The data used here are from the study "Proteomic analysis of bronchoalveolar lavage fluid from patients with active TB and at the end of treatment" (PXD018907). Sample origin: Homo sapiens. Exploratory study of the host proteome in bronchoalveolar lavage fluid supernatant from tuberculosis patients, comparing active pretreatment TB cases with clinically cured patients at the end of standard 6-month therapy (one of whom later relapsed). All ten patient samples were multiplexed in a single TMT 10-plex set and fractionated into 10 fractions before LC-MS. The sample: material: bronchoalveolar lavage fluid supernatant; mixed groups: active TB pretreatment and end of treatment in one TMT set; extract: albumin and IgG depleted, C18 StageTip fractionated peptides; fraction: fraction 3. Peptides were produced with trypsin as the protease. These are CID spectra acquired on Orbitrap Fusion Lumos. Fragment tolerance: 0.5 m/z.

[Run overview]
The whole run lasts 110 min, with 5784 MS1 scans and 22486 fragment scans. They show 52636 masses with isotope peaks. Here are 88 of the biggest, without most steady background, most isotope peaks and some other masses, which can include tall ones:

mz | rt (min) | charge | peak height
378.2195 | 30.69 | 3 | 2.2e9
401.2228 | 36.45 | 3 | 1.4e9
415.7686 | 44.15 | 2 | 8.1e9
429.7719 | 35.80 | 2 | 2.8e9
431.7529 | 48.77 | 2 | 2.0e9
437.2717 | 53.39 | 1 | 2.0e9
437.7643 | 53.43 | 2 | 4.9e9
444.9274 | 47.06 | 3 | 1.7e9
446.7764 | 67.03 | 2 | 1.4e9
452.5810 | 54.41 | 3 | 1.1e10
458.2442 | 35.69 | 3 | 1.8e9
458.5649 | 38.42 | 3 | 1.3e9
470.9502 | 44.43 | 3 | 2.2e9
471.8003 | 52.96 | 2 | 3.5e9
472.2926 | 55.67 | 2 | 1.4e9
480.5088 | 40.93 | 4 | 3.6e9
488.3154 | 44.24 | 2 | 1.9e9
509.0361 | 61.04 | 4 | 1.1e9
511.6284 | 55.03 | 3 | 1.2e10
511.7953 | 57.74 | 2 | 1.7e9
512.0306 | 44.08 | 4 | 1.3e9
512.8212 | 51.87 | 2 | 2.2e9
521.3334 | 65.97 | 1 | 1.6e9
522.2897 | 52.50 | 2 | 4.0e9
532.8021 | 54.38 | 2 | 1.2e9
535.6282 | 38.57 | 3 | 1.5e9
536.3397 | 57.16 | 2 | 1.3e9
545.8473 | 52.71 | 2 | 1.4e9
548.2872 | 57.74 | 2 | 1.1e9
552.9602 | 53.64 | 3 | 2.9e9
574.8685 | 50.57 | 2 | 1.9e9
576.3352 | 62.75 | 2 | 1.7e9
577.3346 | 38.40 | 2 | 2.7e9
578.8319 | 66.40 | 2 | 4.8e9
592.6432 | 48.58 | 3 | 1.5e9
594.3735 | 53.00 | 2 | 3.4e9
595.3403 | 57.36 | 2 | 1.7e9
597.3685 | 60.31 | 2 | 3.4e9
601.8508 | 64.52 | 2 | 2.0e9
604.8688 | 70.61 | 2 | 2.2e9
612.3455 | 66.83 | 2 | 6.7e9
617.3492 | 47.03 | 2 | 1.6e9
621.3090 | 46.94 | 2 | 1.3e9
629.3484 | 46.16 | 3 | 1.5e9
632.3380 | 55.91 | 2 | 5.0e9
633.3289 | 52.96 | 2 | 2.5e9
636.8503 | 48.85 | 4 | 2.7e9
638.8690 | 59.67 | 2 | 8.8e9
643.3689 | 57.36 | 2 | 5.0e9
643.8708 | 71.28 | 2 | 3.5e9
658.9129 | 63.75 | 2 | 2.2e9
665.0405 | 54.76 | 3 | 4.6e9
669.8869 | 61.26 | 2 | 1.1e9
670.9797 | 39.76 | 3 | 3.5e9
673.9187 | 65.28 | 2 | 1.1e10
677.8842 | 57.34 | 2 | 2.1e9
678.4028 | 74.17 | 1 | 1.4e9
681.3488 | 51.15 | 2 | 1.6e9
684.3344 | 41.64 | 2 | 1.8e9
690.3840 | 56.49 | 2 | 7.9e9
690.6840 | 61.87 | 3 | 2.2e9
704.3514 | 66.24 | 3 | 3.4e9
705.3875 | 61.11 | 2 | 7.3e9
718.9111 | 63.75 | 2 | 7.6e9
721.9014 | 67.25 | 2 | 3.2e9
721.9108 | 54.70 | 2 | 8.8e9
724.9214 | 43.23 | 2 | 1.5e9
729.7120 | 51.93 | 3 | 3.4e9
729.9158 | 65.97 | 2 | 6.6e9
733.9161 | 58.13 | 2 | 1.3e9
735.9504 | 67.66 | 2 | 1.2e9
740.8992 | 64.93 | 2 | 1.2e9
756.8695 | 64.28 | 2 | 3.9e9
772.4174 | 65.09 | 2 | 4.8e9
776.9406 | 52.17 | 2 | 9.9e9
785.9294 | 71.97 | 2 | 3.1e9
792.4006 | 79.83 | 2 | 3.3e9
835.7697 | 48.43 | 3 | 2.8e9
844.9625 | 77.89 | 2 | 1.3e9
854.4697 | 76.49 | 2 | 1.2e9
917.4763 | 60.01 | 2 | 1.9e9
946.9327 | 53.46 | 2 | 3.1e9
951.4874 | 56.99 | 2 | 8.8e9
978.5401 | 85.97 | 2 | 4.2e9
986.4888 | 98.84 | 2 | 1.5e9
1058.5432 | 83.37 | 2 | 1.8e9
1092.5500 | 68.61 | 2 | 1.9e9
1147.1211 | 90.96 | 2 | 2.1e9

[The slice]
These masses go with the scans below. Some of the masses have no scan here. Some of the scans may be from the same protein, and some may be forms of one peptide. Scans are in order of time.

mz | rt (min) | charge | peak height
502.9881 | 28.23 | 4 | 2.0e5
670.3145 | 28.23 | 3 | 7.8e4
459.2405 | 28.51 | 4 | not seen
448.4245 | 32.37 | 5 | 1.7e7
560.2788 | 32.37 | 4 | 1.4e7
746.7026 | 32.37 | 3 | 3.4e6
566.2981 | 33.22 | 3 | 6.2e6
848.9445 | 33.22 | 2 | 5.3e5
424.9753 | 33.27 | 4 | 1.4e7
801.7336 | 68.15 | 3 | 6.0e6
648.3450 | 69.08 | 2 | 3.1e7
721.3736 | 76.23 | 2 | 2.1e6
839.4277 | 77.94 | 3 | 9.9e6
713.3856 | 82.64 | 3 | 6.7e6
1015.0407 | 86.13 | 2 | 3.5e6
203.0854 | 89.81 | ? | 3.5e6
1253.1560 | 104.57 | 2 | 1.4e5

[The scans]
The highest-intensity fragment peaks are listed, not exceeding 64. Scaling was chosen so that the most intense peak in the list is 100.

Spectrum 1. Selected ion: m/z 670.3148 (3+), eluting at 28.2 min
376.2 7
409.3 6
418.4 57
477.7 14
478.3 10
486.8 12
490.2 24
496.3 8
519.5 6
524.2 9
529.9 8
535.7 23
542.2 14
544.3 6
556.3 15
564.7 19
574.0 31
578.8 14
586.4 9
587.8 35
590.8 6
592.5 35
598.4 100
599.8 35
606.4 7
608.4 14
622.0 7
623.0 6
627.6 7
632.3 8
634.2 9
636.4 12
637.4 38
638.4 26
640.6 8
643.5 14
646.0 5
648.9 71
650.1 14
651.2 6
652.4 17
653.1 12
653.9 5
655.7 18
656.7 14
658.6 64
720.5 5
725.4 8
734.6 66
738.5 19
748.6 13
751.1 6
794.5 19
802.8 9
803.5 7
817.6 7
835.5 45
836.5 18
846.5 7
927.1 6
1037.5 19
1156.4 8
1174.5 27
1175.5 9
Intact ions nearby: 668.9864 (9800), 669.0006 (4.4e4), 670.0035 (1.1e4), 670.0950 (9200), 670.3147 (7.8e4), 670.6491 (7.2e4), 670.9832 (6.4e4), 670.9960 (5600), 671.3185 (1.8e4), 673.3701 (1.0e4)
Best candidate: TDTSHHDQDHPTFNK[TMT6plex]
Confidence: very strong, 99%
Competing matches: none
Source protein: Alpha-1-antitrypsin (SERPINA1, P01009)
Ion assignments:
- y1 +K[TMT6plex], 376.2
- y3 +FN, 637.4
- y4 +T, 738.5
- y5 +P, 835.5
- y5 2+, 418.4
- y6 2+ +H, 486.8
- y7 2+ +D, 544.3
- y8 2+ +Q, 608.4
- y10 2+ +HD, 734.6
- y11 2+ +H, 802.8
- y12 2+ +S, 846.5
- y12 3+, 564.7
- y13 3+ +T, 598.4
- b5, 542.2
- b9, 1037.5
- b9 2+, 519.5
- b10 +H, 1174.5
- b10 2+, 587.8
- b11 2+ +P, 636.4
- y4-H2O, 720.5
- y10-H2O 2+, 725.4
- b5-H2O, 524.2
- b10-H2O, 1156.4
- b10-H2O 2+, 578.8
- y2 or y10 3+, 490.2
- y5 isotope, 836.5
- b10 isotope, 1175.5

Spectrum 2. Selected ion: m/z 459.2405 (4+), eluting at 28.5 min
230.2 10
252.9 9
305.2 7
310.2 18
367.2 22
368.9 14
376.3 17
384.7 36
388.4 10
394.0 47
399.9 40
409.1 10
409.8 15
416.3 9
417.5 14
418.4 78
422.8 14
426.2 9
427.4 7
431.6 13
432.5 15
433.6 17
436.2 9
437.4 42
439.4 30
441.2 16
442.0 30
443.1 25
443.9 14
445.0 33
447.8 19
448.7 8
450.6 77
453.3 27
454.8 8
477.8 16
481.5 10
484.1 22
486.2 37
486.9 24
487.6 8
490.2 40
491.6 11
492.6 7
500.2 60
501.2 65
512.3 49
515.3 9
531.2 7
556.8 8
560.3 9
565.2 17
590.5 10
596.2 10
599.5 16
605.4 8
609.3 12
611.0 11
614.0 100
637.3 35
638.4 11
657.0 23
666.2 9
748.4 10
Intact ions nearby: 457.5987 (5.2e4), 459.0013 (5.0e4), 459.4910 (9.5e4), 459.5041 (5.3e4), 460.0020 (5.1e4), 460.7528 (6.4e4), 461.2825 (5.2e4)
Against scan 1, this peptide measures about 174.99 Da lighter. The peaks in common include that scan's y1, y3 and y5 2+. Moved by the same mass, divided by the ion's charge: that scan's b5 to 367.2 (b1 here), b9 2+ to 431.6 (b5 2+ here), b10 2+ to 500.2 (b6 2+ here).
Best candidate: [TMT6plex]-HHDQDHPTFNK[TMT6plex]
Confidence: very strong, 99%
Competing matches: none
Source protein: Alpha-1-antitrypsin (SERPINA1, P01009)
Ion assignments:
- y1 +K[TMT6plex], 376.3
- y2 +N, 490.2
- y3 +F, 637.3
- y5 2+ +PT, 418.4
- b1 +[TMT6plex]-H, 367.2
- b5 2+, 431.6
- b6 2+ +H, 500.2
- b8 2+ or y8-H2O 2+, 599.5
- precursor-H2O 4+, 454.8
- y3 isotope, 638.4

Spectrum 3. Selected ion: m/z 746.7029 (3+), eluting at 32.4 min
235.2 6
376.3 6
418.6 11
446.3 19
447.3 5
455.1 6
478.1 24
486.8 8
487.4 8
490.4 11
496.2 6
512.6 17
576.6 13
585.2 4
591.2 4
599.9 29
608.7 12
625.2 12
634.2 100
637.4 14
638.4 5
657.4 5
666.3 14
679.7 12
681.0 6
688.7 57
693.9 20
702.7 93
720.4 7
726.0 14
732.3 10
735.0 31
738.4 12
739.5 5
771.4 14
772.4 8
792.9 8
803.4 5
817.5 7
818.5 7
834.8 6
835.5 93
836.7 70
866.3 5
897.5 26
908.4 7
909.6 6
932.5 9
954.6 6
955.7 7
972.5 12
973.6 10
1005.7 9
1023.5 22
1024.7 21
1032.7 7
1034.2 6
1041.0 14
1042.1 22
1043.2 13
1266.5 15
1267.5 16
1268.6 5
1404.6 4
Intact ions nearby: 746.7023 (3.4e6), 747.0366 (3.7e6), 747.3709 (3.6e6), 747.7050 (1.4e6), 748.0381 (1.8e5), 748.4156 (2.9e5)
Against scan 1, this peptide measures about 229.16 Da heavier. Recurring here: scan 1's y1, y3, y4, y5, y6 2+ and y8 2+. Shifted by that mass, divided by the ion's charge: that scan's b5 to 771.4, b9 to 1266.5, b9 2+ to 634.2, b10 2+ to 702.7.
Best candidate: [TMT6plex]-TDTSHHDQDHPTFNK[TMT6plex]
Confidence: very strong, 99%
Competing matches: none
Source protein: Alpha-1-antitrypsin (SERPINA1, P01009)
Ion assignments:
- y1 +K[TMT6plex], 376.3
- y2 +N, 490.4
- y3 +F, 637.4
- y4 +T, 738.4
- y5 +P, 835.5
- y6 +H, 972.5
- y6 2+, 486.8
- y8 2+ +QD, 608.7
- y9 2+ +D, 666.3
- y11 2+ +HH, 803.4
- b2 +[TMT6plex]-TD, 446.3
- b5 +TSH, 771.4
- b6 +H, 908.4
- b7 +D, 1023.5
- b7 2+, 512.6
- b8 2+ +Q, 576.6
- b9 +D, 1266.5
- b9 2+, 634.2
- b10 2+ +H, 702.7
- y4-H2O, 720.4
- y5-H2O, 817.5
- b2 isotope, 447.3
- y3 isotope, 638.4
- y4 isotope, 739.5
- b5 isotope, 772.4

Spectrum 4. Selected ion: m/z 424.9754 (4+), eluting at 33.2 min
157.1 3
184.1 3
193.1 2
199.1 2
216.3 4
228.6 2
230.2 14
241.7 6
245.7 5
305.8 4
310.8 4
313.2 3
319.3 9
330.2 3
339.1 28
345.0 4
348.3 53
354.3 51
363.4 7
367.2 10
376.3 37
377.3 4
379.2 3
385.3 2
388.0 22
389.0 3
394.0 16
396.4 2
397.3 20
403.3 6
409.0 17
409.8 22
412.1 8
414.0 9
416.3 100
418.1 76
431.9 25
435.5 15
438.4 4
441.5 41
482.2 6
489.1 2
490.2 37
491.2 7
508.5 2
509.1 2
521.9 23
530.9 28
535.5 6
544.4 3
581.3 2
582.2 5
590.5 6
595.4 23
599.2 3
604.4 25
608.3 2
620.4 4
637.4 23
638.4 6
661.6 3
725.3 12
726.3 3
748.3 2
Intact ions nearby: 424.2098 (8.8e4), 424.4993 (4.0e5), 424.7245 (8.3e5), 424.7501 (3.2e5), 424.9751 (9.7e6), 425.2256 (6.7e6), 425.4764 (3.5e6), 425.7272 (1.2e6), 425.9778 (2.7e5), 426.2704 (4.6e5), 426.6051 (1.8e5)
Against scan 2, the neutral mass is about 137.06 Da lighter. The peaks in common include that scan's b1, y1, y2, y3 and y5 2+. Moved by the same mass, divided by the ion's charge: that scan's b6 2+ to 431.9 (b5 2+ here).
Best candidate: [TMT6plex]-HDQDHPTFNK[TMT6plex]
Confidence: very strong, 99%
Competing matches: none
Source protein: Alpha-1-antitrypsin (SERPINA1, P01009)
Ion assignments:
- y1 +K[TMT6plex], 376.3
- y2 +N, 490.2
- y3 +F, 637.4
- y5 2+ +PT, 418.1
- y7 2+ +DH, 544.4
- y8 2+ +Q, 608.3
- b1 +[TMT6plex]-H, 367.2
- b2 +D, 482.2
- b4 +QD, 725.3
- b5 2+ +H, 431.9
- b7 2+ +PT, 530.9
- b8 2+ +F, 604.4
- b9 3+ +N, 441.5
- y3-NH3, 620.4
- b7-H2O 2+, 521.9
- b8-H2O 2+, 595.4
- a1, 339.1
- y1 isotope, 377.3
- y2 isotope, 491.2
- y3 isotope, 638.4
- b4 isotope, 726.3

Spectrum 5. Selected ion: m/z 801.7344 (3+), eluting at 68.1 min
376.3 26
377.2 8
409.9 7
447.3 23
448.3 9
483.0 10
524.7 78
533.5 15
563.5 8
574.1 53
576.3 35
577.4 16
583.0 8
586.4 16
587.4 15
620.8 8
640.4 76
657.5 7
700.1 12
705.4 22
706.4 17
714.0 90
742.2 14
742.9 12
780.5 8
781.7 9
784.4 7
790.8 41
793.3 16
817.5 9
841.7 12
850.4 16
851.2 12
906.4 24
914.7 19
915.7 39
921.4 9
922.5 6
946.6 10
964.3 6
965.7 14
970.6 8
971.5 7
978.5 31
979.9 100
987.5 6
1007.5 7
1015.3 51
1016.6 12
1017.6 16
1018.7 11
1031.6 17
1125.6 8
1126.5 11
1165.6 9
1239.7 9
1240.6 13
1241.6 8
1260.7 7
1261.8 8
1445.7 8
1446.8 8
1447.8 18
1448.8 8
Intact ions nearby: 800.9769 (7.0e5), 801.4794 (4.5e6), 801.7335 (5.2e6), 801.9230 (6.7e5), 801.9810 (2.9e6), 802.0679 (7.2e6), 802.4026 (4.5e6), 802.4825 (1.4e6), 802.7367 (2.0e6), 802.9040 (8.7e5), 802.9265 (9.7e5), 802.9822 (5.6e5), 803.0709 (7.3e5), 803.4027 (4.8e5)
Best candidate: [TMT6plex]-YHSEAFTVNFGDTEEAK[TMT6plex]
Confidence: very strong, 99%
Competing matches: none
Source protein: Alpha-1-antitrypsin (SERPINA1, P01009)
Ion assignments:
- y1 +K[TMT6plex], 376.3
- y2 +A, 447.3
- y3 +E, 576.3
- y4 +E, 705.4
- y6 +DT, 921.4
- y7 +G, 978.5
- y8 +F, 1125.6
- y8 2+, 563.5
- y9 +N, 1239.7
- y9 2+, 620.8
- b5, 817.5
- b6 +F, 964.3
- b6 2+, 483.0
- b7 2+ +T, 533.5
- b8 2+ +V, 583.0
- b11 2+ +NFG, 742.2
- b13 2+ +DT, 850.4
- b14 2+ +E, 914.7
- b8-H2O 2+, 574.1
- b9-H2O, 1260.7
- y1 isotope, 377.2
- y2 isotope, 448.3
- y3 isotope, 577.4
- y6 isotope, 922.5

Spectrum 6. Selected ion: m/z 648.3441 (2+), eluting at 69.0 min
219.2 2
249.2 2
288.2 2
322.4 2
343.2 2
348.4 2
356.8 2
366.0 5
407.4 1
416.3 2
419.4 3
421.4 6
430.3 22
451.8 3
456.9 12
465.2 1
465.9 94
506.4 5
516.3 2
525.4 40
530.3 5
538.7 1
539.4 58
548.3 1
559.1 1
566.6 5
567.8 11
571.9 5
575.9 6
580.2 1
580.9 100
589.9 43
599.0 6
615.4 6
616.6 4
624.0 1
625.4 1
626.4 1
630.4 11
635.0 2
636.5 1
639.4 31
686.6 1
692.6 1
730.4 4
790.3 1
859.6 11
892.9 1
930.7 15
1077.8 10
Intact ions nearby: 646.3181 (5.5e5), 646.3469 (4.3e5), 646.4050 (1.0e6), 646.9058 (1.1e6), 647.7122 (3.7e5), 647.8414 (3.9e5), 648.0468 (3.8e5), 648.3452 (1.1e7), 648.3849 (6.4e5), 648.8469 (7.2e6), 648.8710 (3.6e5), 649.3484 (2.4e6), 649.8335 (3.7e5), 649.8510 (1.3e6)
Best candidate: [TMT6plex]-LYHSEAFTV
Confidence: very strong, 99%
Competing matches: none
Source protein: Alpha-1-antitrypsin (SERPINA1, P01009)
Ion assignments:
- y2 +TV, 219.2
- b1 +[TMT6plex]-L, 343.2
- b2 +Y, 506.4
- b4 +HS, 730.4
- b5 +E, 859.6
- b5 2+, 430.3
- b6 +A, 930.7
- b6 2+, 465.9
- b7 +F, 1077.8
- b7 2+, 539.4
- b8 2+ +T, 589.9
- y3-H2O, 348.4
- y4-H2O, 419.4
- b6-H2O 2+, 456.9
- a3, 615.4
- precursor-H2O 2+, 639.4

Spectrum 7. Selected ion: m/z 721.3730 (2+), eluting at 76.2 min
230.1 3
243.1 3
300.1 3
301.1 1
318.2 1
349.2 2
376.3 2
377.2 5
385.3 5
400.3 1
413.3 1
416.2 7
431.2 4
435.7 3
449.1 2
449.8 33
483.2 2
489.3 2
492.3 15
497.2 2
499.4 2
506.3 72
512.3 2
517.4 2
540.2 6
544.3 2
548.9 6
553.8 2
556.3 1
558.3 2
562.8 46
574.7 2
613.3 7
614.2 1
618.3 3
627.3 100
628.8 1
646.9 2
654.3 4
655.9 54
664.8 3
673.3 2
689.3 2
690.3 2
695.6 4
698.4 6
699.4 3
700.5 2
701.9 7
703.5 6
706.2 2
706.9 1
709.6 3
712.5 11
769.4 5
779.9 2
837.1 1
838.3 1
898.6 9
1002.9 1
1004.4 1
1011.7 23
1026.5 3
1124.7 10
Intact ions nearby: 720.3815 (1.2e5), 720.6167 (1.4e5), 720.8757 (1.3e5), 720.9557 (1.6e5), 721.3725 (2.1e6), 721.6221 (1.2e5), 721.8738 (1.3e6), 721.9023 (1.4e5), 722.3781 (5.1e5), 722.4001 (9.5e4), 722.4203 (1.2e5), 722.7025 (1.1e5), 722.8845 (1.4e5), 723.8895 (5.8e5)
Best candidate: [TMT6plex]-ADTHDEILEGL
Confidence: very strong, 99%
Competing matches: none
Source protein: Alpha-1-antitrypsin (SERPINA1, P01009)
Ion assignments:
- y4, 431.2
- y9, 1026.5
- b2 +[TMT6plex]-AD, 416.2
- b4 +TH, 654.3
- b5 +D, 769.4
- b6 +E, 898.6
- b6 2+, 449.8
- b7 +I, 1011.7
- b7 2+, 506.3
- b8 +L, 1124.7
- b8 2+, 562.8
- b9 2+ +E, 627.3
- b10 2+ +G, 655.9
- y3-H2O, 300.1
- precursor-H2O 2+, 712.5

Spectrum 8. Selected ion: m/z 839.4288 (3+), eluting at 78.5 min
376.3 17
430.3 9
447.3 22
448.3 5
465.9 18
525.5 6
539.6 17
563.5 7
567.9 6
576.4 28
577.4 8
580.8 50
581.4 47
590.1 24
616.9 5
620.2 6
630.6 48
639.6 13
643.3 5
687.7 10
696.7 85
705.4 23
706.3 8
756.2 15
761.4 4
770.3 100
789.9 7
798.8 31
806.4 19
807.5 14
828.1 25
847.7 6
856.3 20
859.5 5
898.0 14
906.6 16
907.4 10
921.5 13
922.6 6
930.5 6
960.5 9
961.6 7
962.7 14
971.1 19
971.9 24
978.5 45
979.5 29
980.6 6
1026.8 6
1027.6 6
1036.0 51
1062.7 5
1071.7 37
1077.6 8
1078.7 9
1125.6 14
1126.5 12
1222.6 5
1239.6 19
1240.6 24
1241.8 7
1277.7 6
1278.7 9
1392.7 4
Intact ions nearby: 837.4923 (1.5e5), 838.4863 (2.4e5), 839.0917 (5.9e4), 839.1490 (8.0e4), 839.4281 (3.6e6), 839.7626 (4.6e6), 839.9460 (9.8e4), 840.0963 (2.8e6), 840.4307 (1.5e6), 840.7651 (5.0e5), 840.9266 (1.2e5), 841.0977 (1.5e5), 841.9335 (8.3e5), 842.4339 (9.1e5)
Relative to scan 5, this peptide measures about 113.08 Da heavier. The peaks in common include scan 5's y2, y3, y4, y6, y7, y8, y8 2+ and y9. Moved by the same mass, divided by the ion's charge: scan 5's b5 to 930.5 (b6 here), b6 to 1077.6 (b7 here), b6 2+ to 539.6 (b7 2+ here), b7 2+ to 590.1 (b8 2+ here), b8 2+ to 639.6 (b9 2+ here).
Best candidate: [TMT6plex]-LYHSEAFTVNFGDTEEAK[TMT6plex]
Confidence: very strong, 99%
Competing matches: none
Source protein: Alpha-1-antitrypsin (SERPINA1, P01009)
Ion assignments:
- y1 +K[TMT6plex], 376.3
- y2 +A, 447.3
- y3 +E, 576.4
- y4 +E, 705.4
- y5 +T, 806.4
- y6 +D, 921.5
- y7 +G, 978.5
- y8 +F, 1125.6
- y8 2+, 563.5
- y9 +N, 1239.6
- y9 2+, 620.2
- b3 +[TMT6plex]-LYH, 643.3
- b5 +SE, 859.5
- b6 +A, 930.5
- b6 2+, 465.9
- b7 +F, 1077.6
- b7 2+, 539.6
- b8 2+ +T, 590.1
- b9 +V, 1277.7
- b9 2+, 639.6
- b10 2+ +N, 696.7
- b11 2+ +F, 770.3
- b12 2+ +G, 798.8
- b13 2+ +D, 856.3
- b14 2+ +T, 906.6
- b15 2+ +E, 971.1
- y7-H2O, 960.5
- y9-NH3, 1222.6
- y17-H2O 2+, 1078.7
- y2-NH3 or b5 2+, 430.3
- y2 isotope, 448.3
- y3 isotope, 577.4
- y4 isotope, 706.3
- y6 isotope, 922.6
- y7 isotope, 979.5
- y8 isotope, 1126.5

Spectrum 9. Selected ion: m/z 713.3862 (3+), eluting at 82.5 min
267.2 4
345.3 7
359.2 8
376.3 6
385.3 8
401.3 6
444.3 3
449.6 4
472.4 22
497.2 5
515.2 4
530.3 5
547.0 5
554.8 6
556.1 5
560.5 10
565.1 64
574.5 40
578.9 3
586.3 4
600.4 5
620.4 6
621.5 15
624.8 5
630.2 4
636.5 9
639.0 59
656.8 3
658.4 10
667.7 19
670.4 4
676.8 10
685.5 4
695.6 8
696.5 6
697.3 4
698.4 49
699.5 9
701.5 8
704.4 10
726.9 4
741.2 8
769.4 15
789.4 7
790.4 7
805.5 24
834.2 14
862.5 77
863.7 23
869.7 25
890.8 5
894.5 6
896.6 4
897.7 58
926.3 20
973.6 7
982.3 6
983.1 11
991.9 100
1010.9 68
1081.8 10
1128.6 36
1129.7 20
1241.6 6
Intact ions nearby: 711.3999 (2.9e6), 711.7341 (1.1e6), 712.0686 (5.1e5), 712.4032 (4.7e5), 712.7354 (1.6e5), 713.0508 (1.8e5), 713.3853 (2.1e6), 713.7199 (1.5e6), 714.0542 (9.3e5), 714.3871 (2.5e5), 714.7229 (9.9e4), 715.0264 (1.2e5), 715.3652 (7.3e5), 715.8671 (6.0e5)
Best candidate: [TMT6plex]-EIPEAQIHEGFQELLR
Confidence: very strong, 99%
Competing matches: none
Source protein: Alpha-1-antitrypsin (SERPINA1, P01009)
Ion assignments:
- y3 +LLR, 401.3
- y4 +E, 530.3
- y5 +Q, 658.4
- y6 +F, 805.5
- y7 +G, 862.5
- y9 +HE, 1128.6
- y9 2+, 565.1
- y10 +I, 1241.6
- y10 2+, 621.5
- y11 2+ +Q, 685.5
- y14 2+ +PEA, 834.2
- y15 2+ +I, 890.8
- b1 +[TMT6plex]-E, 359.2
- b2 +I, 472.4
- b4 +PE, 698.4
- b5 +A, 769.4
- b5 2+, 385.3
- b8 2+ +QIH, 574.5
- b9 2+ +E, 639.0
- b10 2+ +G, 667.7
- b11 2+ +F, 741.2
- b13 2+ +QE, 869.7
- b14 2+ +L, 926.3
- a2, 444.3
- a4, 670.4
- b4 isotope, 699.5
- y7 isotope, 863.7
- y9 isotope, 1129.7

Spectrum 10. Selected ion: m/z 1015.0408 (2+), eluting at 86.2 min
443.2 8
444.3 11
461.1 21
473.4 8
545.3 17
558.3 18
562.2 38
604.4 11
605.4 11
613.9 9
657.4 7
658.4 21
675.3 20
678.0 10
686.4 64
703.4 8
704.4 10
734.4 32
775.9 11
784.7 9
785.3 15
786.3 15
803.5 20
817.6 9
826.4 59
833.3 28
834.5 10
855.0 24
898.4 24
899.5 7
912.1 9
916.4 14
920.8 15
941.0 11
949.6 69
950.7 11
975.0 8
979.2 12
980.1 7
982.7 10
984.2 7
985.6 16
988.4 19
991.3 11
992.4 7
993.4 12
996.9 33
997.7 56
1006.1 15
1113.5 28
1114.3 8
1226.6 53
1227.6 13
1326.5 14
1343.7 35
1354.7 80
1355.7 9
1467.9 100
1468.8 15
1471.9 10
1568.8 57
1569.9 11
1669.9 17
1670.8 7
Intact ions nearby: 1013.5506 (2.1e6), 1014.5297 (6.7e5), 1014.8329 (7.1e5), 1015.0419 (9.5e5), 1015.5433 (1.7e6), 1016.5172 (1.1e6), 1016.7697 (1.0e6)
Best candidate: [TMT6plex]-TLNQPDSQLQLTTGNGL
Confidence: very strong, 99%
Competing matches: none
Source protein: Alpha-1-antitrypsin (SERPINA1, P01009)
Ion assignments:
- y5, 461.1
- y6 +T, 562.2
- y7 +L, 675.3
- y8 +Q, 803.5
- y9 +L, 916.4
- y13, 1343.7
- b2 +[TMT6plex]-TL, 444.3
- b3 +N, 558.3
- b4 +Q, 686.4
- b6 +PD, 898.4
- b7 +S, 985.6
- b8 +Q, 1113.5
- b9 +L, 1226.6
- b10 +Q, 1354.7
- b11 +L, 1467.9
- b12 +T, 1568.8
- b13 +T, 1669.9
- y5-H2O, 443.2
- y6-NH3, 545.3
- y7-H2O, 657.4
- a4, 658.4
- precursor-H2O 2+, 1006.1
- b9 isotope, 1227.6
- b10 isotope, 1355.7
- b11 isotope, 1468.8
- b12 isotope, 1569.9
- b13 isotope, 1670.8

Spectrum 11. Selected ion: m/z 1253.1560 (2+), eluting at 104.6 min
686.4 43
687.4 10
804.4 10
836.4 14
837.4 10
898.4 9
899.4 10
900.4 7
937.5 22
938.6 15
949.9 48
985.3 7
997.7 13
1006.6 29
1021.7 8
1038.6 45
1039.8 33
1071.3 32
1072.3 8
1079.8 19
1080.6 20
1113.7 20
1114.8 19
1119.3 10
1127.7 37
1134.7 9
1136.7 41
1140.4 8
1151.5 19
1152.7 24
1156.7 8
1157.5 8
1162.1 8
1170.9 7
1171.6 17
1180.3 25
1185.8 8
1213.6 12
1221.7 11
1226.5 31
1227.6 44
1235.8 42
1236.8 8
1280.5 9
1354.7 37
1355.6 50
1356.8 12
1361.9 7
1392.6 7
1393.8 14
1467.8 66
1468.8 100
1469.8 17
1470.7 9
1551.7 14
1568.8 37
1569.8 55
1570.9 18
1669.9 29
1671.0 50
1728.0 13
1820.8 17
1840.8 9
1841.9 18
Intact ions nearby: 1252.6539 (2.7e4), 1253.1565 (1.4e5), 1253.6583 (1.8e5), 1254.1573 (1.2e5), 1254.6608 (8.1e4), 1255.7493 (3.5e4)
Relative to scan 10, this peptide measures about 476.23 Da heavier. The peaks in common include scan 10's b6, b7, b8, b9, b10, b11, b12 and b13. Shifted by that mass: scan 10's y5 to 937.5 (y9 here), y6 to 1038.6 (y10 here), y7 to 1151.5 (y11 here), y9 to 1392.6 (y13 here).
Best candidate: [TMT6plex]-TLNQPDSQLQLTTGNGLFLSE
Confidence: very strong, 99%
Competing matches: none
Source protein: Alpha-1-antitrypsin (SERPINA1, P01009)
Ion assignments:
- y8, 836.4
- y9 +T, 937.5
- y10 +T, 1038.6
- y11 +L, 1151.5
- y13 +LQ, 1392.6
- b4, 686.4
- b6 +PD, 898.4
- b7 +S, 985.3
- b8 +Q, 1113.7
- b9 +L, 1226.5
- b10 +Q, 1354.7
- b11 +L, 1467.8
- b12 +T, 1568.8
- b13 +T, 1669.9
- b15 +GN, 1840.8
- y10-NH3, 1021.7
- b4 isotope, 687.4
- y9 isotope, 938.6
- y10 isotope, 1039.8

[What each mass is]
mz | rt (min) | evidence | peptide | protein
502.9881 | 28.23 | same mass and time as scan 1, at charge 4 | TDTSHHDQDHPTFNK[TMT6plex] | SERPINA1
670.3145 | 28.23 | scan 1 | TDTSHHDQDHPTFNK[TMT6plex] | SERPINA1
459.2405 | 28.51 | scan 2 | [TMT6plex]-HHDQDHPTFNK[TMT6plex] | SERPINA1
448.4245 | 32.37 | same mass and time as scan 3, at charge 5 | [TMT6plex]-TDTSHHDQDHPTFNK[TMT6plex] | SERPINA1
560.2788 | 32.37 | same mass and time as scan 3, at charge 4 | [TMT6plex]-TDTSHHDQDHPTFNK[TMT6plex] | SERPINA1
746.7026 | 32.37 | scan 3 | [TMT6plex]-TDTSHHDQDHPTFNK[TMT6plex] | SERPINA1
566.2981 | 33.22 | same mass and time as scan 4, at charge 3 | [TMT6plex]-HDQDHPTFNK[TMT6plex] | SERPINA1
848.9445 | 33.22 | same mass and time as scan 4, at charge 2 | [TMT6plex]-HDQDHPTFNK[TMT6plex] | SERPINA1
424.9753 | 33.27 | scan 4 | [TMT6plex]-HDQDHPTFNK[TMT6plex] | SERPINA1
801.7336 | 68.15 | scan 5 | [TMT6plex]-YHSEAFTVNFGDTEEAK[TMT6plex] | SERPINA1
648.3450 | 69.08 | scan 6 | [TMT6plex]-LYHSEAFTV | SERPINA1
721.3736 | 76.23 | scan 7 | [TMT6plex]-ADTHDEILEGL | SERPINA1
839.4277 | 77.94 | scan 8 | [TMT6plex]-LYHSEAFTVNFGDTEEAK[TMT6plex] | SERPINA1
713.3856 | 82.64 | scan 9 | [TMT6plex]-EIPEAQIHEGFQELLR | SERPINA1
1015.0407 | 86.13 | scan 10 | [TMT6plex]-TLNQPDSQLQLTTGNGL | SERPINA1
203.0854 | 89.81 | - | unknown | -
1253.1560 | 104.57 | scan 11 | [TMT6plex]-TLNQPDSQLQLTTGNGLFLSE | SERPINA1

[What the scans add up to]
- Scans 1, 2, 3, 4, 5, 6, 7, 8, 9, 10 and 11: 10 peptides of Alpha-1-antitrypsin (SERPINA1, P01009). These scans cover residues 35-49, 94-104, 110-146 and 161-178 of its 418 residues.